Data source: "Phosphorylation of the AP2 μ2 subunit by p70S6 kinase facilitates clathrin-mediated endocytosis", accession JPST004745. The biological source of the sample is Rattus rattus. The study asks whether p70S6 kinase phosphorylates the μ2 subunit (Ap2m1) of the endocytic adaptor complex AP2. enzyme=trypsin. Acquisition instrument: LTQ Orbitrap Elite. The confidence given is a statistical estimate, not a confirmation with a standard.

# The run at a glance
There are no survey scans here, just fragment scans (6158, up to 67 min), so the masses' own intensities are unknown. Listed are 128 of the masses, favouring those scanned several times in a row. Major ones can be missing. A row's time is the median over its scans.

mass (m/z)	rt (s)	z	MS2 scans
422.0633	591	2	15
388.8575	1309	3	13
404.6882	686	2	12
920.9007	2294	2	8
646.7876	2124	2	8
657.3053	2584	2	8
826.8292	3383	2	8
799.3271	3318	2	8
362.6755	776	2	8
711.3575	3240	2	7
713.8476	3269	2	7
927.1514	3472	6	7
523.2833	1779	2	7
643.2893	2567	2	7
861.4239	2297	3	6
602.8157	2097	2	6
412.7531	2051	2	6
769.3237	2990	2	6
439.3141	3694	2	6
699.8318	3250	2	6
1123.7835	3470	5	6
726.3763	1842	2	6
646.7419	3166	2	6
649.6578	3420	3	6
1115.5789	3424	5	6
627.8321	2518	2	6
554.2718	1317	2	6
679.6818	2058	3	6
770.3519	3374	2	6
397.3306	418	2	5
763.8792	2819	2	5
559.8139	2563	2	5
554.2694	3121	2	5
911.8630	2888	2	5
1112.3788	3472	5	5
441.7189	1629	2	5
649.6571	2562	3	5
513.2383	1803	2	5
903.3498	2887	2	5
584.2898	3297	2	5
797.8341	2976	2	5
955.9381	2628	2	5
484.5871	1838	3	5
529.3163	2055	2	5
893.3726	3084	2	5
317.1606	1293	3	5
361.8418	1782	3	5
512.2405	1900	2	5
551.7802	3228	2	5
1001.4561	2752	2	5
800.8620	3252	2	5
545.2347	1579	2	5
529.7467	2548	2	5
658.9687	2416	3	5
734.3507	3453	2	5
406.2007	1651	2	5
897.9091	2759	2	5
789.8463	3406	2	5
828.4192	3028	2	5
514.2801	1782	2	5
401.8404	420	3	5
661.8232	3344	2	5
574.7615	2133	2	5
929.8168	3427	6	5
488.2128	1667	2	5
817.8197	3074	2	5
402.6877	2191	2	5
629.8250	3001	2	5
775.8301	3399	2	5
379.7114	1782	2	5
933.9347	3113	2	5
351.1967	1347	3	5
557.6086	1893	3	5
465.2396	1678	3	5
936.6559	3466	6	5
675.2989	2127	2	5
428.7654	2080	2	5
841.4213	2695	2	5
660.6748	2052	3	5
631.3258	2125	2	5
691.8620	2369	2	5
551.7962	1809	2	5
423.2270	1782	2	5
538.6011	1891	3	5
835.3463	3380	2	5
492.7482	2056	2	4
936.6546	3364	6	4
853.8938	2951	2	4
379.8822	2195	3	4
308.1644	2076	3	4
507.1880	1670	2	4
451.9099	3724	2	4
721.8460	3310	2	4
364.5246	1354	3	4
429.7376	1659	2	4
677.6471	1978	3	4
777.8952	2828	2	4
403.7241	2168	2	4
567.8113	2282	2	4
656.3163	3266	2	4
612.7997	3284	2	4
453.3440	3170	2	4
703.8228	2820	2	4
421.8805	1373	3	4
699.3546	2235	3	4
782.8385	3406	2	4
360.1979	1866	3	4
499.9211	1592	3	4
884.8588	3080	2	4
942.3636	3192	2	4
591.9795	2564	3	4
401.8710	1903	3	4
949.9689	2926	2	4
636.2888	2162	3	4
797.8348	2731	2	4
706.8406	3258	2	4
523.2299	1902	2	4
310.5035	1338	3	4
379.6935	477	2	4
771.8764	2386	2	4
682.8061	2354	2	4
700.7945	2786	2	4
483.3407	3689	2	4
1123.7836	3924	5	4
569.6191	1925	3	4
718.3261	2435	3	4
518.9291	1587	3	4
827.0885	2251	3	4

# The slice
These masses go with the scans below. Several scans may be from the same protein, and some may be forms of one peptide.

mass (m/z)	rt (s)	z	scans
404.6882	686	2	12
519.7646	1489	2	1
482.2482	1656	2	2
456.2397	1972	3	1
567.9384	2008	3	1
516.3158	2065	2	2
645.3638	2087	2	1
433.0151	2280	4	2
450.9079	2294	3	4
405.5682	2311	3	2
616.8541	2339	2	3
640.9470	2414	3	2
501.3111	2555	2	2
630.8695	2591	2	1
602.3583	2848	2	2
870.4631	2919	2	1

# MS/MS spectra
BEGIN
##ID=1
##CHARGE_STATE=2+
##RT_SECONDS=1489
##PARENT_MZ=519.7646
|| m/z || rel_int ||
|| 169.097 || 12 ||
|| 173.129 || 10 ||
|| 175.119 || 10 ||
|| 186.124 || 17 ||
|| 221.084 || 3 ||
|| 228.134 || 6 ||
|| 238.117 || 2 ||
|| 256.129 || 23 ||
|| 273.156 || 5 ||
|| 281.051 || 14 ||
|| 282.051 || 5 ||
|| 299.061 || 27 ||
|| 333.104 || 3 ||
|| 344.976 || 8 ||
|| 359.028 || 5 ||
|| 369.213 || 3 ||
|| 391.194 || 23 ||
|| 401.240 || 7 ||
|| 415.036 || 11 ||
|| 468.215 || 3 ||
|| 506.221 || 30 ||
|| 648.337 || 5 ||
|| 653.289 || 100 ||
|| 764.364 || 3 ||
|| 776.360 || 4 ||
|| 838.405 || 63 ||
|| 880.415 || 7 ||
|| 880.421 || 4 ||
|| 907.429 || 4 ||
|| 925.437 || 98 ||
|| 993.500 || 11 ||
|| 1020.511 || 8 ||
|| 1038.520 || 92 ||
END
Fragment matches: y1 175.12; y3 391.19; y4 506.22; y5 653.29; y6 838.41; y7 925.44; b5 648.34; y7-H2O 907.43; b3-NH3 369.21; a2 173.13; precursor 1038.52; int(SK(cam)) 273.16
Proposed peptide: LSK(cam)FDSER
Estimated confidence: 0.90
Protein: AP-2 complex subunit mu (Ap2m1, P84092, Rattus norvegicus)

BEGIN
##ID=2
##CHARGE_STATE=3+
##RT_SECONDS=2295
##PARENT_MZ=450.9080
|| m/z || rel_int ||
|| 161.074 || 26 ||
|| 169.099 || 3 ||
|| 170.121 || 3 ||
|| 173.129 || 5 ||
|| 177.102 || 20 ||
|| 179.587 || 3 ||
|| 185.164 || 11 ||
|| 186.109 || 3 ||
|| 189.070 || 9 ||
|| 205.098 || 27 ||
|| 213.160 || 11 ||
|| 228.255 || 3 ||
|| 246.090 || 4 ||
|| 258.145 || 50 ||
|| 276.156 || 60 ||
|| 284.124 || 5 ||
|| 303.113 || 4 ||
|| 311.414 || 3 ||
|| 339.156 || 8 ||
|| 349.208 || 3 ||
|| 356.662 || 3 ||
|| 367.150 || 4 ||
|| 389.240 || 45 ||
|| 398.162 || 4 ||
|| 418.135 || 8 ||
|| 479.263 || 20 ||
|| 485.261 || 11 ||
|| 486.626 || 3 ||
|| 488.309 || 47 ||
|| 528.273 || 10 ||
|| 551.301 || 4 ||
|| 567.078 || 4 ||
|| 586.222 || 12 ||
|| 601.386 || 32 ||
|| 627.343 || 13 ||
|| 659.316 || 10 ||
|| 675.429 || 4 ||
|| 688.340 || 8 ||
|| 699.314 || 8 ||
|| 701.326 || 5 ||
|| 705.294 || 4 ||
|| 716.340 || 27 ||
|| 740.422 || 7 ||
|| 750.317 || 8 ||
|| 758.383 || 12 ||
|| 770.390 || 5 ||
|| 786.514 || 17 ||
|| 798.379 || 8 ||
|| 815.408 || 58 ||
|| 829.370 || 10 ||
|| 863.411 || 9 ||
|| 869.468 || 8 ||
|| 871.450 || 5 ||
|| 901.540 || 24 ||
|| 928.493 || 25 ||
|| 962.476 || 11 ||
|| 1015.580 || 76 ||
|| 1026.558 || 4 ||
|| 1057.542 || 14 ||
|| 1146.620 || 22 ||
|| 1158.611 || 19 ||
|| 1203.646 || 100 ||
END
Fragment matches: y2 276.16; y3 389.24; y4 488.31; y5 601.39; y6 786.51; y7 901.54; y8 1015.58; y9 1146.62; y10 1203.65; b2 205.10; b6 750.32; b7 863.41; b8 962.48; y2-H2O 258.15; b6-NH3++ 367.15; b9-H2O 1057.54; a2 177.10; int(GM-CO) 161.07; int(IV-CO) 185.16; int(GM) 189.07; int(IV) 213.16; int(MN) 246.09; int(GMN) 303.11
Proposed peptide: FGMNDK(cam)IVIEK
Estimated confidence: 0.75
Protein: AP-2 complex subunit mu (Ap2m1, P84092, Rattus norvegicus), if the peptide is right

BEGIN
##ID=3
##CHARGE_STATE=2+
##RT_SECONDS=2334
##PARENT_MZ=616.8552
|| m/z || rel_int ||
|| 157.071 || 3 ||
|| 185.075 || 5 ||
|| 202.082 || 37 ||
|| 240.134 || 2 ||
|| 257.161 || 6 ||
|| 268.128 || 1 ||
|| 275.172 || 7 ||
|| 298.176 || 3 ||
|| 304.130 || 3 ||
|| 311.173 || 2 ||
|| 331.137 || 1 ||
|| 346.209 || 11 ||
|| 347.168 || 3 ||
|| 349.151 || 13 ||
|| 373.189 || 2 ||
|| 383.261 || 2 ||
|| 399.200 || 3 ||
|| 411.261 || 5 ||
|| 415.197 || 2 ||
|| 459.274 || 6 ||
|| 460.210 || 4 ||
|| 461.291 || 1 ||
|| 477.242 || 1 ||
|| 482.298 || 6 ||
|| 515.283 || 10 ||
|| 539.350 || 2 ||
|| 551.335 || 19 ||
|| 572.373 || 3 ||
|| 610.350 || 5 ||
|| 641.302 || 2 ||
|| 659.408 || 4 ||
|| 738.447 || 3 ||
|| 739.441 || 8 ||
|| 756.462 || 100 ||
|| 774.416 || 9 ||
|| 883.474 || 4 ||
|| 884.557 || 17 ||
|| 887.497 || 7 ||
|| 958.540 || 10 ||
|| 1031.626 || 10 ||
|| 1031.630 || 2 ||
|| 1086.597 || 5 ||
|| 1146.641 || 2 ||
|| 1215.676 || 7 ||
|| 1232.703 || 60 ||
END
Fragment matches: y2 275.17; y3 346.21; y5 572.37; y6 659.41; y7 756.46; y8 884.56; y9 1031.63; b2 202.08; b3 349.15; b4 477.24; b7 774.42; b8 887.50; b9 958.54; b10 1086.60; y2-H2O 257.16; y7-H2O 738.45; y7-NH3 739.44; b3-H2O 331.14; precursor 1232.70; int(PSL) 298.18; int(PSLL) 411.26; int(PSLLA) 482.30
Proposed peptide: SNFKPSLLAQK
Estimated confidence: 0.99
Protein: AP-2 complex subunit mu (Ap2m1, P84092, Rattus norvegicus)

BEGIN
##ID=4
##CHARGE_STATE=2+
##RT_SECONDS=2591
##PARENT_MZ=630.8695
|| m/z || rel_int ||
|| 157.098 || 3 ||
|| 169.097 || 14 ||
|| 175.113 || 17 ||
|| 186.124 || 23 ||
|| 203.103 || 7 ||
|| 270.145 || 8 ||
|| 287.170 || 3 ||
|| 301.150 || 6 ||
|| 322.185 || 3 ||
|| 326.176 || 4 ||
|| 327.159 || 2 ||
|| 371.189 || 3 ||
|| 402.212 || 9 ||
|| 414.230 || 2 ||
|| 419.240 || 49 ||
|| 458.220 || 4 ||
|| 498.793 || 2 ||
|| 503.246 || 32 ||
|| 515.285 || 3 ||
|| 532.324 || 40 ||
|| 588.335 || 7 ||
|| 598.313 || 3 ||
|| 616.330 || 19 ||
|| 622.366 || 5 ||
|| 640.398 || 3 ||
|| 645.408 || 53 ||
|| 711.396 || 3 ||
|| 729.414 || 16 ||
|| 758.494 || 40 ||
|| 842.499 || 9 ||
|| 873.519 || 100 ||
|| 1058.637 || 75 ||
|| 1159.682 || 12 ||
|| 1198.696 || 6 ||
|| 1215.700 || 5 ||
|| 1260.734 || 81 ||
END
Fragment matches: y2 322.19; y3 419.24; y4 532.32; y5 645.41; y6 758.49; y7 873.52; y8 1058.64; y9 1159.68; b2 203.10; b4 503.25; b5 616.33; b6 729.41; b7 842.50; y3-NH3 402.21; b3-NH3 371.19; a5 588.34; precursor 1260.73; int(TK(cam)) 287.17; int(K(cam)D) 301.15; int(TK(cam)DI) 515.29
Proposed peptide: TTK(cam)DIILPFR
Estimated confidence: 0.75
Protein: AP-2 complex subunit mu (Ap2m1, P84092, Rattus norvegicus), if the peptide is right

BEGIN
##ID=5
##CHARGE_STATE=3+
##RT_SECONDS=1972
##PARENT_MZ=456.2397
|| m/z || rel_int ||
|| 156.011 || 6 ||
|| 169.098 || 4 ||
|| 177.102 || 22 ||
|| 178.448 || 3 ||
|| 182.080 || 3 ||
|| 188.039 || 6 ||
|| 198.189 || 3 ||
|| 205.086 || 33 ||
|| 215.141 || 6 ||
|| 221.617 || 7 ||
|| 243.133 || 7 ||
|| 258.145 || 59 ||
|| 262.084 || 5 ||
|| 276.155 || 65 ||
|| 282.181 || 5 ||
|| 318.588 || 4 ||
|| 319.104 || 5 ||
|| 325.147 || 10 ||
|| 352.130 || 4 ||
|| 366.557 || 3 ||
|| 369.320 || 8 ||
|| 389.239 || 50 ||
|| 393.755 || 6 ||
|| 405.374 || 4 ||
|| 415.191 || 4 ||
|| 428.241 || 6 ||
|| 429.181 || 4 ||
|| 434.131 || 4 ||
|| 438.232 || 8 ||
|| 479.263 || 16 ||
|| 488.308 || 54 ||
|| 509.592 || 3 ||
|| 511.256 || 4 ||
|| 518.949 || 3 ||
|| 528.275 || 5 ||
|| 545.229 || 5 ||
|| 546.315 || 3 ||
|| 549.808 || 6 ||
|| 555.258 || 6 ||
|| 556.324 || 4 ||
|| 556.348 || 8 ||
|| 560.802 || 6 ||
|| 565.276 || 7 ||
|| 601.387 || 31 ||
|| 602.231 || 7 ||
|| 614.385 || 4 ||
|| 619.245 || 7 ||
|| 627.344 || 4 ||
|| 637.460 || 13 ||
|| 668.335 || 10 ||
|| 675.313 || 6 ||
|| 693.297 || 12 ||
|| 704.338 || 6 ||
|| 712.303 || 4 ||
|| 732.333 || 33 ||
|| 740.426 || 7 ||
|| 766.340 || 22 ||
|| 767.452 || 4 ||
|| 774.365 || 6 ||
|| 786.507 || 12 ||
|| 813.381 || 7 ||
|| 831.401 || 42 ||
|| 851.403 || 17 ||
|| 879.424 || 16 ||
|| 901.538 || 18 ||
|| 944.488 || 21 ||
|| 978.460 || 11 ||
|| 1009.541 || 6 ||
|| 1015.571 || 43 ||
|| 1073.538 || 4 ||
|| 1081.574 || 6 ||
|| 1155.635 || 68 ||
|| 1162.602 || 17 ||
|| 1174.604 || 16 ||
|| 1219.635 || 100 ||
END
Fragment matches: y2 276.16; y3 389.24; y4 488.31; y5 601.39; y6 786.51; y6++ 393.76; y7 901.54; y8 1015.57; y9 1162.60; y10 1219.64; b3 352.13; b8 978.46; y2-H2O 258.15; y10-CH4SO 1155.64; b9-H2O 1073.54; a2 177.10; int(IE) 243.13; int(M(ox)N) 262.08; int(GM(ox)N) 319.10; int(NDK(cam)) 415.19; int(GM(ox)ND) 434.13; int(NDK(cam)I) 528.28
Proposed peptide: FGM(ox)NDK(cam)IVIEK
Estimated confidence: 0.90
Protein: AP-2 complex subunit mu (Ap2m1, P84092, Rattus norvegicus)

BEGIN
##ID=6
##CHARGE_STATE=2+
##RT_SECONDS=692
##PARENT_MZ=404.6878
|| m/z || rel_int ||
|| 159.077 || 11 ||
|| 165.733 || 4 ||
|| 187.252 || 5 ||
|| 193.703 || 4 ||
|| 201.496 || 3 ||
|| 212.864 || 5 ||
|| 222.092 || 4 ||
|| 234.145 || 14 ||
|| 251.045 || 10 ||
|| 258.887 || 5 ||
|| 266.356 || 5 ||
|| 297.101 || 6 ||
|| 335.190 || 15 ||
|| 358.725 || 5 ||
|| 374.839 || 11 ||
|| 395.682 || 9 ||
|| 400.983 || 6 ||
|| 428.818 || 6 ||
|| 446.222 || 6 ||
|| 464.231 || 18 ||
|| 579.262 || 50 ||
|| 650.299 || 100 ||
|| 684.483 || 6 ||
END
Fragment matches: y2 234.15; y3 335.19; y4 464.23; y5 579.26; y6 650.30; b2 159.08; y4-H2O 446.22; precursor-H2O++ 395.68
Proposed peptide: GTADETSK
Estimated confidence: 0.99
Protein: AP-2 complex subunit mu (Ap2m1, P84092, Rattus norvegicus)

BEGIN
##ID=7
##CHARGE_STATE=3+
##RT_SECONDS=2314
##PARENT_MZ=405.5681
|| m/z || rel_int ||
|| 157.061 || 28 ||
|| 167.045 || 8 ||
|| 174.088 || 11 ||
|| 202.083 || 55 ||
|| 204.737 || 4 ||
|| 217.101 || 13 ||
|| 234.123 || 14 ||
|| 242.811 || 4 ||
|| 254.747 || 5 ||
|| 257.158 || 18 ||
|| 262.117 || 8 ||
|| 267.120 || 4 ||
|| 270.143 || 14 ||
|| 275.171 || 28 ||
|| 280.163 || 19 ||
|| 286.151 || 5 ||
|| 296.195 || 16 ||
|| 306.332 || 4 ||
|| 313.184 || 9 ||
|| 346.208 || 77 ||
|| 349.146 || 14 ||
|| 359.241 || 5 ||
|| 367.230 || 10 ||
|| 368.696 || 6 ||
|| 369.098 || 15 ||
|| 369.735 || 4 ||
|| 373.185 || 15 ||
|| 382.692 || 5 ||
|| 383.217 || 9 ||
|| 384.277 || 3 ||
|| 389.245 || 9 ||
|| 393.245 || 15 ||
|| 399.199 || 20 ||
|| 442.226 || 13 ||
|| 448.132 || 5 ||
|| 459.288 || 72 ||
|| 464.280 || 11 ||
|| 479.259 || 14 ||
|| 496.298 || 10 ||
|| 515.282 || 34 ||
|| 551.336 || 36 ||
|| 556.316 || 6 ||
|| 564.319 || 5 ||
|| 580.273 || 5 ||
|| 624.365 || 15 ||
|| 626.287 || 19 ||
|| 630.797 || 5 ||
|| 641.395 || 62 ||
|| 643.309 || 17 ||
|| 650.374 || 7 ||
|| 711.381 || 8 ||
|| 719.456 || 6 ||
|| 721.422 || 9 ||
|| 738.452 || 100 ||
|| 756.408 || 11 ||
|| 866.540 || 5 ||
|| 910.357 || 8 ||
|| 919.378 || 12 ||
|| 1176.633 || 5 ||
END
Relative to scan 3, this peptide measures about 18.01 Da lighter. Recurring here: that scan's b2, b3, y2 and y3. Moved by the same mass: that scan's b7 to 756.41, y6 to 641.40, y7 to 738.45, y8 to 866.54.
Fragment matches: y2 275.17; y3 346.21; y4 459.29; y6 641.40; y7 738.45; y7++ 369.74; y8 866.54; b2 202.08; b3 349.15; b6 643.31; b7 756.41; y2-H2O 257.16; y6-NH3 624.37; y7-NH3 721.42; b6-NH3 626.29; a2 174.09; int(NF-CO) 234.12; int(NF) 262.12; int(PS(-h2o)L) 280.16; int(S(-h2o)LL) 296.20; int(LAQ) 313.18
Proposed peptide: SNFKPS(-h2o)LLAQK
Estimated confidence: 0.90
Protein: AP-2 complex subunit mu (Ap2m1, P84092, Rattus norvegicus)

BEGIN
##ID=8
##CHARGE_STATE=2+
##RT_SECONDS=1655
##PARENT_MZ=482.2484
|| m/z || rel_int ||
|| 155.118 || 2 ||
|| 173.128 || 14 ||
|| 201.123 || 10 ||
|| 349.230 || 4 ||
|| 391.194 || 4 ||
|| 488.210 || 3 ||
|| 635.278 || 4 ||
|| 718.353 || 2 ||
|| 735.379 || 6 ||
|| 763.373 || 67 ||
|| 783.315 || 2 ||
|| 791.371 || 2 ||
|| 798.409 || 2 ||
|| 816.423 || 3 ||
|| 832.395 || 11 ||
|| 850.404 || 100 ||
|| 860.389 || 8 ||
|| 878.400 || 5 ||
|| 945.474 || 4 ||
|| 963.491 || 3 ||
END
Compared with scan 1, this peptide measures about 75.03 Da lighter. Recurring here: that scan's y3. Moved by the same mass: that scan's y6 to 763.37, y7 to 850.40.
Fragment matches: y3 391.19; y4 488.21; y5 635.28; y6 763.37; y7 850.40; b2 201.12; y7-H2O 832.40; a2 173.13; precursor 963.49
Proposed peptide: LSKFD(-h2o)SER
Estimated confidence: 0.85
Protein: AP-2 complex subunit mu (Ap2m1, P84092, Rattus norvegicus)

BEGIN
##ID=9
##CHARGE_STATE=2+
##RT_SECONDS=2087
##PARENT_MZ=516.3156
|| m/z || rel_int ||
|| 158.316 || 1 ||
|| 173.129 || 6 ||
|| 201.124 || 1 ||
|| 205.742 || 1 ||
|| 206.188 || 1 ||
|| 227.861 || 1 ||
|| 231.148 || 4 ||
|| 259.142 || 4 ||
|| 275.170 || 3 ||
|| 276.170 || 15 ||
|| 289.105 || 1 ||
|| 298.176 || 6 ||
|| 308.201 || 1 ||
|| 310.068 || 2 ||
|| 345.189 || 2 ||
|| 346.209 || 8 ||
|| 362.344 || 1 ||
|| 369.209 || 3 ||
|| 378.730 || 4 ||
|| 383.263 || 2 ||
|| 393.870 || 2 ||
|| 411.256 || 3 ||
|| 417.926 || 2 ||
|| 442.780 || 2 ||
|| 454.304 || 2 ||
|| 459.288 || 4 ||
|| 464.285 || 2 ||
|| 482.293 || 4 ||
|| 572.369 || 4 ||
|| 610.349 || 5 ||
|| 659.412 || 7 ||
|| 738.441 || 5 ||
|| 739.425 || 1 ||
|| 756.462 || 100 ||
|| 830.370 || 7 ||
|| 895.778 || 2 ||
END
Against scan 3, the neutral mass is about 201.08 Da lighter. Recurring here: scan 3's y2, y3, y5, y6 and y7. Shifted by that mass: scan 3's b4 to 276.17 (b2 here).
Fragment matches: y2 275.17; y3 346.21; y4 459.29; y5 572.37; y6 659.41; y7 756.46; y7++ 378.73; y8++ 442.78; b2 276.17; y7-H2O 738.44; y7-NH3 739.43; b2-NH3 259.14; int(SL-CO) 173.13; int(SL) 201.12; int(PSL) 298.18; int(PSLL) 411.26; int(PSLLA) 482.29
Proposed peptide: FKPSLLAQK
Estimated confidence: 0.99
Protein: AP-2 complex subunit mu (Ap2m1, P84092, Rattus norvegicus)

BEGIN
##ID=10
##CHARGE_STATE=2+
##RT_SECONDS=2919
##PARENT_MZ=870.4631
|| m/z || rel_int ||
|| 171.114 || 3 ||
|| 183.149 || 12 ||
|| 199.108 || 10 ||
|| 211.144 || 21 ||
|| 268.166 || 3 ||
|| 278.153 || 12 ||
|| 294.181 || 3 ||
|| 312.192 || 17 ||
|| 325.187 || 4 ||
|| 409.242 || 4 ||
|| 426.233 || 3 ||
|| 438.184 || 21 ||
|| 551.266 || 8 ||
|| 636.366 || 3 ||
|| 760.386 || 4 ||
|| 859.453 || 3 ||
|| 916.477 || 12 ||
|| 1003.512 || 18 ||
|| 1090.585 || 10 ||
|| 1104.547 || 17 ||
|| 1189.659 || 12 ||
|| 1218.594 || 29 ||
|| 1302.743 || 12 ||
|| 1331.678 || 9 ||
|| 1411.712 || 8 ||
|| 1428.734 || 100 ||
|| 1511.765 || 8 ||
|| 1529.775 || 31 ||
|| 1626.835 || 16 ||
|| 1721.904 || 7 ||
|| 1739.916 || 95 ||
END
Fragment matches: none
Proposed peptide: no reliable match

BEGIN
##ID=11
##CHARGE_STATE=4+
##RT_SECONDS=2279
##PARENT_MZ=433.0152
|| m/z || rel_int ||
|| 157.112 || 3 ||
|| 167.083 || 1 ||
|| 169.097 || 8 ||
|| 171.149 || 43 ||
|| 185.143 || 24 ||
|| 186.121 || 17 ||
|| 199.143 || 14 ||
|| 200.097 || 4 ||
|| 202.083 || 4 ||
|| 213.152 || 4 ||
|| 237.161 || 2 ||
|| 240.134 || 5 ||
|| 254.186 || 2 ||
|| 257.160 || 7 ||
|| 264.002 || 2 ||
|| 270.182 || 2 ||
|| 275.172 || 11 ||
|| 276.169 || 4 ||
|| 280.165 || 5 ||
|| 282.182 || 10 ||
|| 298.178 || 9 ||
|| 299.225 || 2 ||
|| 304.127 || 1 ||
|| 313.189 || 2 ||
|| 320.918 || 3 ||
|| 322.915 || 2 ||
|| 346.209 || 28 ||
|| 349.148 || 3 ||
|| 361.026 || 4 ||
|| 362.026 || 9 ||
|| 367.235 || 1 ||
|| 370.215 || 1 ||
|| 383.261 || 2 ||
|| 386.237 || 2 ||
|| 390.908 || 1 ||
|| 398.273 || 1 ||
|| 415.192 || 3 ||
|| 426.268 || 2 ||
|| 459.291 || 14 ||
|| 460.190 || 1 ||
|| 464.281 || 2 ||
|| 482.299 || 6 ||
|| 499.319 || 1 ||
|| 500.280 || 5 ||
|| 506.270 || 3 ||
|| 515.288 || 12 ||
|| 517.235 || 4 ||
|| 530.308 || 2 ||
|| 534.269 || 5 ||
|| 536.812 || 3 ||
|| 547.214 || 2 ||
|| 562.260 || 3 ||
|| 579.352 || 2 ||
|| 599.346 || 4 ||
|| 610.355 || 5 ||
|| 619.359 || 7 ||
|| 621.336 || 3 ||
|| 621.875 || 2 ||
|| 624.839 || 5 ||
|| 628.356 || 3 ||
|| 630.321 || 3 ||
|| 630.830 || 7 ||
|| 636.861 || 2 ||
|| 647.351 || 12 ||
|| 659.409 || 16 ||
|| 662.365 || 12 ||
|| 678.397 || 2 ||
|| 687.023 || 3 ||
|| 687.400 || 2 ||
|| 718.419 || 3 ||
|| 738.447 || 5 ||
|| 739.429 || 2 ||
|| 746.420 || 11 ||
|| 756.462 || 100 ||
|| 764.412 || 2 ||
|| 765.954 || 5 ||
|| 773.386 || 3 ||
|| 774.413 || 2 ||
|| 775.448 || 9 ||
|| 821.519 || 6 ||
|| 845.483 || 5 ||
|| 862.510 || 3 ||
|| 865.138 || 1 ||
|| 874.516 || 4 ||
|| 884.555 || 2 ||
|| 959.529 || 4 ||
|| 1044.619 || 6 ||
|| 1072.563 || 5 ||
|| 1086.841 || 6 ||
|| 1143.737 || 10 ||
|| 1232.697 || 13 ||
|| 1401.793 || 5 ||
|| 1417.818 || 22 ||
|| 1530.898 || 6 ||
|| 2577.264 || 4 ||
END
Against scan 3, the neutral mass is about 496.34 Da heavier. Recurring here: scan 3's y2, y3, y6, y7 and y8. Moved by the same mass: that scan's b3 to 845.48 (b7 here).
Fragment matches: y2 275.17; y3 346.21; y4 459.29; y6 659.41; y7 756.46; y8 884.56; y11 1232.70; y12 1417.82; y13 1530.90; y13++ 765.95; b2 199.14; b7 845.48; y2-H2O 257.16; y7-H2O 738.45; y7-NH3 739.43; a2 171.15; int(SN) 202.08; int(FK) 276.17; int(PSL-H2O) 280.17; int(PSL) 298.18; int(KPS) 313.19; int(SNF) 349.15; int(IK(cam)S) 386.24; int(VIK(cam)) 398.27; int(KPSL) 426.27; int(PSLLA) 482.30; int(IK(cam)SN) 500.28; int(K(cam)SNF) 534.27; int(PSLLAQ) 610.36
Proposed peptide: VVIK(cam)SNFKPSLLAQK
Estimated confidence: 0.85
Protein: AP-2 complex subunit mu (Ap2m1, P84092, Rattus norvegicus)

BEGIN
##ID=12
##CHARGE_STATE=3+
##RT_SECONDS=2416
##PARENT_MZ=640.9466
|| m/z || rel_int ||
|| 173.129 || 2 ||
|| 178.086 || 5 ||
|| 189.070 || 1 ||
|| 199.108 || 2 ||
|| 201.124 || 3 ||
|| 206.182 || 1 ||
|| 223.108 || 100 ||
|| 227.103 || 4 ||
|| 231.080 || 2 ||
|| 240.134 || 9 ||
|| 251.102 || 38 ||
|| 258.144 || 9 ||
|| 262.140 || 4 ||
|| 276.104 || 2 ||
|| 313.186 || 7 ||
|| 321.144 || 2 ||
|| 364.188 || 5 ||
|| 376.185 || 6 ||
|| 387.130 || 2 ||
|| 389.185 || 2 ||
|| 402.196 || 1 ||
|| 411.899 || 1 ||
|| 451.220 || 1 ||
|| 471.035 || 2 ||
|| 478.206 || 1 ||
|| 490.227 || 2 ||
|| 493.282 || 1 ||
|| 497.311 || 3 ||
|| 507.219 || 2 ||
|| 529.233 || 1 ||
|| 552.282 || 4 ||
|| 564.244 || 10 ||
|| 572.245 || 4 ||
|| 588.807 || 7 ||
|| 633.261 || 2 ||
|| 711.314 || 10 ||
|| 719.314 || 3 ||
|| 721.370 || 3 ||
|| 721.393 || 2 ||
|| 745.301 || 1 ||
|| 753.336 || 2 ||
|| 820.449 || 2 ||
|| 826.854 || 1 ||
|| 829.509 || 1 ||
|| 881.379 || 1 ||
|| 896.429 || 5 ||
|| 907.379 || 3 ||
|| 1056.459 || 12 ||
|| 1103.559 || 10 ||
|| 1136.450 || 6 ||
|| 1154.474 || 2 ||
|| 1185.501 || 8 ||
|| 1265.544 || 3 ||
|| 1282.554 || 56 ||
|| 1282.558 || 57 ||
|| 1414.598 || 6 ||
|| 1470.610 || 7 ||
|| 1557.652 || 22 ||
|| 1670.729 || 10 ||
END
Fragment matches: y2 262.14; y3 376.19; y4 507.22; y5 564.24; y6 711.31; y7 896.43; y8 1056.46; y9 1185.50; y10 1282.55; y12 1470.61; y13 1557.65; y14 1670.73; b2 251.10; b3 364.19; b4 451.22; b12 1414.60; y10-NH3 1265.54; y10-NH3++ 633.26; y14-H2O++ 826.85; b5-H2O 490.23; a2 223.11; int(LS-CO) 173.13; int(GM) 189.07; int(PE-CO) 199.11; int(LS) 201.12; int(PE) 227.10; int(LSG-H2O) 240.13; int(LSG) 258.14; int(PEC(cam)) 387.13; int(LSGM) 389.19; int(PEC(cam)K(cam)F) 719.31
Proposed peptide: SYLSGMPEC(cam)K(cam)FGMNDK
Estimated confidence: 0.90
Protein: AP-2 complex subunit mu (Ap2m1, P84092, Rattus norvegicus)

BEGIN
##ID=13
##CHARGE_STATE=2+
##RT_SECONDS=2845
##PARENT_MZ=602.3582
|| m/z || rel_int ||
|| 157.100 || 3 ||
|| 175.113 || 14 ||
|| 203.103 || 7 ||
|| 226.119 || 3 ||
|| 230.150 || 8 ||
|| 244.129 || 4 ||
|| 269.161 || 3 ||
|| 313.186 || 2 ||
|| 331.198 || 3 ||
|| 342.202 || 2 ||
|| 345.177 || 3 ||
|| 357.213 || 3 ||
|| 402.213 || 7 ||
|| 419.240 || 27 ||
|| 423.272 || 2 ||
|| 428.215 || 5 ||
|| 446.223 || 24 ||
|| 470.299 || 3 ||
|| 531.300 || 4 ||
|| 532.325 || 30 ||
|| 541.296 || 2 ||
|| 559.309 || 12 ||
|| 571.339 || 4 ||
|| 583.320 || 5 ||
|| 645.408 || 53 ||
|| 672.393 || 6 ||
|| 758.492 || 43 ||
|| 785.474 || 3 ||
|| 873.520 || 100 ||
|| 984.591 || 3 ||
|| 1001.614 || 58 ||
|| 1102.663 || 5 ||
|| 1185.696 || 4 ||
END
Fragment matches: y3 419.24; y4 532.33; y5 645.41; y6 758.49; y7 873.52; y8 1001.61; y9 1102.66; b2 203.10; b3 331.20; b4 446.22; b5 559.31; b6 672.39; b7 785.47; y3-NH3 402.21; y8-NH3 984.59; b3-H2O 313.19; b4-H2O 428.22; b5-H2O 541.30; int(TK) 230.15; int(KD) 244.13; int(DII) 342.20; int(TKD) 345.18; int(KDI) 357.21; int(KDII) 470.30
Proposed peptide: TTKDIILPFR
Estimated confidence: 0.99
Protein: AP-2 complex subunit mu (Ap2m1, P84092, Rattus norvegicus)

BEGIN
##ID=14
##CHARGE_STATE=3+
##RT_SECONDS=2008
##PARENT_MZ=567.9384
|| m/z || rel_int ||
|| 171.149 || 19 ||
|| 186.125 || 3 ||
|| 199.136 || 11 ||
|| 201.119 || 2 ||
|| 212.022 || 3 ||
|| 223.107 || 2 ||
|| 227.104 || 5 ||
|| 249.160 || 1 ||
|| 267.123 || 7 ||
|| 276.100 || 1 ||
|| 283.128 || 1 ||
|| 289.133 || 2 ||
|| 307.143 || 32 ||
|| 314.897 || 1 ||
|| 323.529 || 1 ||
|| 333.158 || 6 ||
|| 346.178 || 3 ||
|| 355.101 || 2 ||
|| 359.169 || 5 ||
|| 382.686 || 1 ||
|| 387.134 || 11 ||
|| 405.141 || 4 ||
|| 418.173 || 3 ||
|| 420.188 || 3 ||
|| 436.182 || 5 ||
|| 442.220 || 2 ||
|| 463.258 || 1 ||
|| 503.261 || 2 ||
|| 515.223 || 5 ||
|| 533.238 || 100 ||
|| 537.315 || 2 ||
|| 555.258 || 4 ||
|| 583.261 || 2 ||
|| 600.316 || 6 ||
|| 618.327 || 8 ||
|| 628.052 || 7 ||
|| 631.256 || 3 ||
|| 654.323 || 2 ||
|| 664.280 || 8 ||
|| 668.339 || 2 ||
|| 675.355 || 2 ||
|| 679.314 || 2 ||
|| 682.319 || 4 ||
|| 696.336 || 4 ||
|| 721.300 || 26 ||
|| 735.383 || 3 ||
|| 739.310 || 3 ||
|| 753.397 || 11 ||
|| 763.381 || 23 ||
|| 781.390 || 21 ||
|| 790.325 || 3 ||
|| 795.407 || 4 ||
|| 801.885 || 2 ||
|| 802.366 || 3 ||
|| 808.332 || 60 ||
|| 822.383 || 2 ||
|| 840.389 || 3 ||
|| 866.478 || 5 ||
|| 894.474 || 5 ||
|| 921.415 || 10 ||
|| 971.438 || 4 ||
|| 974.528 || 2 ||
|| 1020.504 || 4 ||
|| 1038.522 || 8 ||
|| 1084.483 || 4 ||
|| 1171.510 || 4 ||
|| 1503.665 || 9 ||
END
Fragment matches: y2 307.14; y3 436.18; y4 533.24; y4++ 267.12; y5 664.28; y6 721.30; y7 808.33; y8 921.42; y9 1084.48; y10 1171.51; y12 1503.67; b3 346.18; b5 618.33; b6 781.39; b7 894.47; b9 1038.52; y2-H2O 289.13; y3-H2O 418.17; y4-H2O 515.22; y7-H2O 790.33; b5-H2O 600.32; b6-H2O 763.38; b6-NH3++ 382.69; b9-CH4SO 974.53; a2 171.15; a6 753.40; a7 866.48; int(PE) 227.10; int(SGM) 276.10; int(M(ox)K(cam)) 333.16; int(PEC(cam)) 387.13; int(M(ox)K(cam)S) 420.19
Proposed peptide: VVM(ox)K(cam)SYLSGMPEC(cam)K
Estimated confidence: 0.70
Not ruled out: (cam)-VVM(ox)KSYLSGMPEC(cam)K, probability 0.05
Same sequence; the site is what is uncertain.
Protein: AP-2 complex subunit mu (Ap2m1, P84092, Rattus norvegicus), if the peptide is right

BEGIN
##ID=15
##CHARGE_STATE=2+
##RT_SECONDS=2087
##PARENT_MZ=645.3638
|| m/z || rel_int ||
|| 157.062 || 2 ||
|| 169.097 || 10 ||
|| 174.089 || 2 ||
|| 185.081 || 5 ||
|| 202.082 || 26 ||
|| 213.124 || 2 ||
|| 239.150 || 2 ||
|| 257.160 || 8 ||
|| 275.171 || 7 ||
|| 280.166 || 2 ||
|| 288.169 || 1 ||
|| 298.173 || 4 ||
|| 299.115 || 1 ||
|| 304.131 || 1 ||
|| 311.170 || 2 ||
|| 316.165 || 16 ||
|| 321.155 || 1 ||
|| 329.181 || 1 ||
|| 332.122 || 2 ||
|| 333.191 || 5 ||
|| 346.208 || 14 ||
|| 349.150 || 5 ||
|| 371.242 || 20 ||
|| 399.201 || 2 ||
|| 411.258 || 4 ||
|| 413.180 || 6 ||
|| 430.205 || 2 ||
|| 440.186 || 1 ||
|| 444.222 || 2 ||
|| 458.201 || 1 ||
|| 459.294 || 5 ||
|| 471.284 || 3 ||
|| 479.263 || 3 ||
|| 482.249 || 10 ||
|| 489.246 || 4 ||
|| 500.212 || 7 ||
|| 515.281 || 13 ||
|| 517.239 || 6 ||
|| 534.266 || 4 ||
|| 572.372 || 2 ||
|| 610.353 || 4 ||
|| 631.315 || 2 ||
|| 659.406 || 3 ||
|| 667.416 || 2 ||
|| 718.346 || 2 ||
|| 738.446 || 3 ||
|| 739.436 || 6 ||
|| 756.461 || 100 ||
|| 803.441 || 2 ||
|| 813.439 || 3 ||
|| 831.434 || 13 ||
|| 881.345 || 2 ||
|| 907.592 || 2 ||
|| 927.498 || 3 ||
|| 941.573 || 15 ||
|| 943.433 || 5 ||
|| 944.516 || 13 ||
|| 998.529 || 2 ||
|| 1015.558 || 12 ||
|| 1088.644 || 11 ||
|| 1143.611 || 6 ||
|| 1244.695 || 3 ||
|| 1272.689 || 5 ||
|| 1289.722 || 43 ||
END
Relative to scan 3, the neutral mass is about 57.02 Da heavier. Shared peaks include that scan's b2, b3, y2, y3, y5, y6 and y7. Shifted by that mass: scan 3's b4 to 534.27, b7 to 831.43, b8 to 944.52, b9 to 1015.56, b10 to 1143.61.
Fragment matches: y2 275.17; y3 346.21; y4 459.29; y5 572.37; y6 659.41; y7 756.46; y8 941.57; y8++ 471.28; y9 1088.64; b2 202.08; b3 349.15; b4 534.27; b5 631.32; b5++ 316.17; b6 718.35; b7 831.43; b8 944.52; b9 1015.56; b10 1143.61; y2-H2O 257.16; y3-NH3 329.18; y7-H2O 738.45; y7-NH3 739.44; b3-NH3 332.12; b4-NH3 517.24; b8-NH3 927.50; b9-NH3 998.53; a2 174.09; a3 321.16; a7 803.44; precursor 1289.72; int(PSL-H2O) 280.17; int(PSL) 298.17; int(FK(cam)) 333.19; int(PSLL) 411.26; int(PSLLAQ) 610.35
Proposed peptide: SNFK(cam)PSLLAQK
Estimated confidence: 0.90
Protein: AP-2 complex subunit mu (Ap2m1, P84092, Rattus norvegicus)

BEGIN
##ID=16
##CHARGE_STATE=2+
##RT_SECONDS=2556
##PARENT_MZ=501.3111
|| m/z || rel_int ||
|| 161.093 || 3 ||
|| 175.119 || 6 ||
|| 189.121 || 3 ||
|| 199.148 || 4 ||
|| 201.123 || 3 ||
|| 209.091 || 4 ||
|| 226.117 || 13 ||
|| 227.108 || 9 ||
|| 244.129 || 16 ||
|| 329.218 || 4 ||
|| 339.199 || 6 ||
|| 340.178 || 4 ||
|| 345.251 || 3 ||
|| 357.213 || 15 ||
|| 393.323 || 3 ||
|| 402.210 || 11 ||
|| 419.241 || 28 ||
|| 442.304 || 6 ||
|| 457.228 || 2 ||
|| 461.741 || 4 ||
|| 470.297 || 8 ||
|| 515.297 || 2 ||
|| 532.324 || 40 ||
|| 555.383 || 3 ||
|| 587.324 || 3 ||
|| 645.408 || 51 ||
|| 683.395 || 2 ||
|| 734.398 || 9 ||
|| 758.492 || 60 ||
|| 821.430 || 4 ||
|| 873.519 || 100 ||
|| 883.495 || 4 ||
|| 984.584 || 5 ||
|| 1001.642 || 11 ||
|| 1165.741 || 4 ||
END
Compared with scan 13, the neutral mass is about 202.09 Da lighter. Shared peaks include that scan's y3, y4, y5, y6 and y7. Shifted by that mass: scan 13's b4 to 244.13 (b2 here), b5 to 357.21 (b3 here), b6 to 470.30 (b4 here).
Fragment matches: y1 175.12; y3 419.24; y4 532.32; y5 645.41; y6 758.49; y7 873.52; b2 244.13; b3 357.21; b4 470.30; y3-NH3 402.21; y4-NH3 515.30; b2-H2O 226.12; b3-H2O 339.20; a3 329.22; a4 442.30
Proposed peptide: KDIILPFR
Estimated confidence: 0.99
Protein: AP-2 complex subunit mu (Ap2m1, P84092, Rattus norvegicus)

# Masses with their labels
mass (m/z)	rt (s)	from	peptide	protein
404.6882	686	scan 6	GTADETSK	Ap2m1
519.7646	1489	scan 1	LSK(cam)FDSER	Ap2m1
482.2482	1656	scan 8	LSKFD(-h2o)SER	Ap2m1
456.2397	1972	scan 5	FGM(ox)NDK(cam)IVIEK	Ap2m1
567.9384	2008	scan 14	VVM(ox)K(cam)SYLSGMPEC(cam)K (uncertain)	Ap2m1, if the peptide is right
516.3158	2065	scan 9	FKPSLLAQK	Ap2m1
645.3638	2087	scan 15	SNFK(cam)PSLLAQK	Ap2m1
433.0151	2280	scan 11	VVIK(cam)SNFKPSLLAQK	Ap2m1
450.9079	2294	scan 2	FGMNDK(cam)IVIEK (uncertain)	Ap2m1, if the peptide is right
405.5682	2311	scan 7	SNFKPS(-h2o)LLAQK	Ap2m1
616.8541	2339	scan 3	SNFKPSLLAQK	Ap2m1
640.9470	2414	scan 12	SYLSGMPEC(cam)K(cam)FGMNDK	Ap2m1
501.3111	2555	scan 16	KDIILPFR	Ap2m1
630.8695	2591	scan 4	TTK(cam)DIILPFR (uncertain)	Ap2m1, if the peptide is right
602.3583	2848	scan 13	TTKDIILPFR	Ap2m1
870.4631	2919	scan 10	unknown	-

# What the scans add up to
- Scans 1, 3, 5, 6, 7, 8, 9, 11, 12, 13, 15 and 16: 9 peptides of AP-2 complex subunit mu (Ap2m1, P84092, Rattus norvegicus). These scans cover residues 204-224, 228-235, 254-261, 279-288 and 305-319 of its 435 residues. Scans 2, 4 and 14 may belong here too.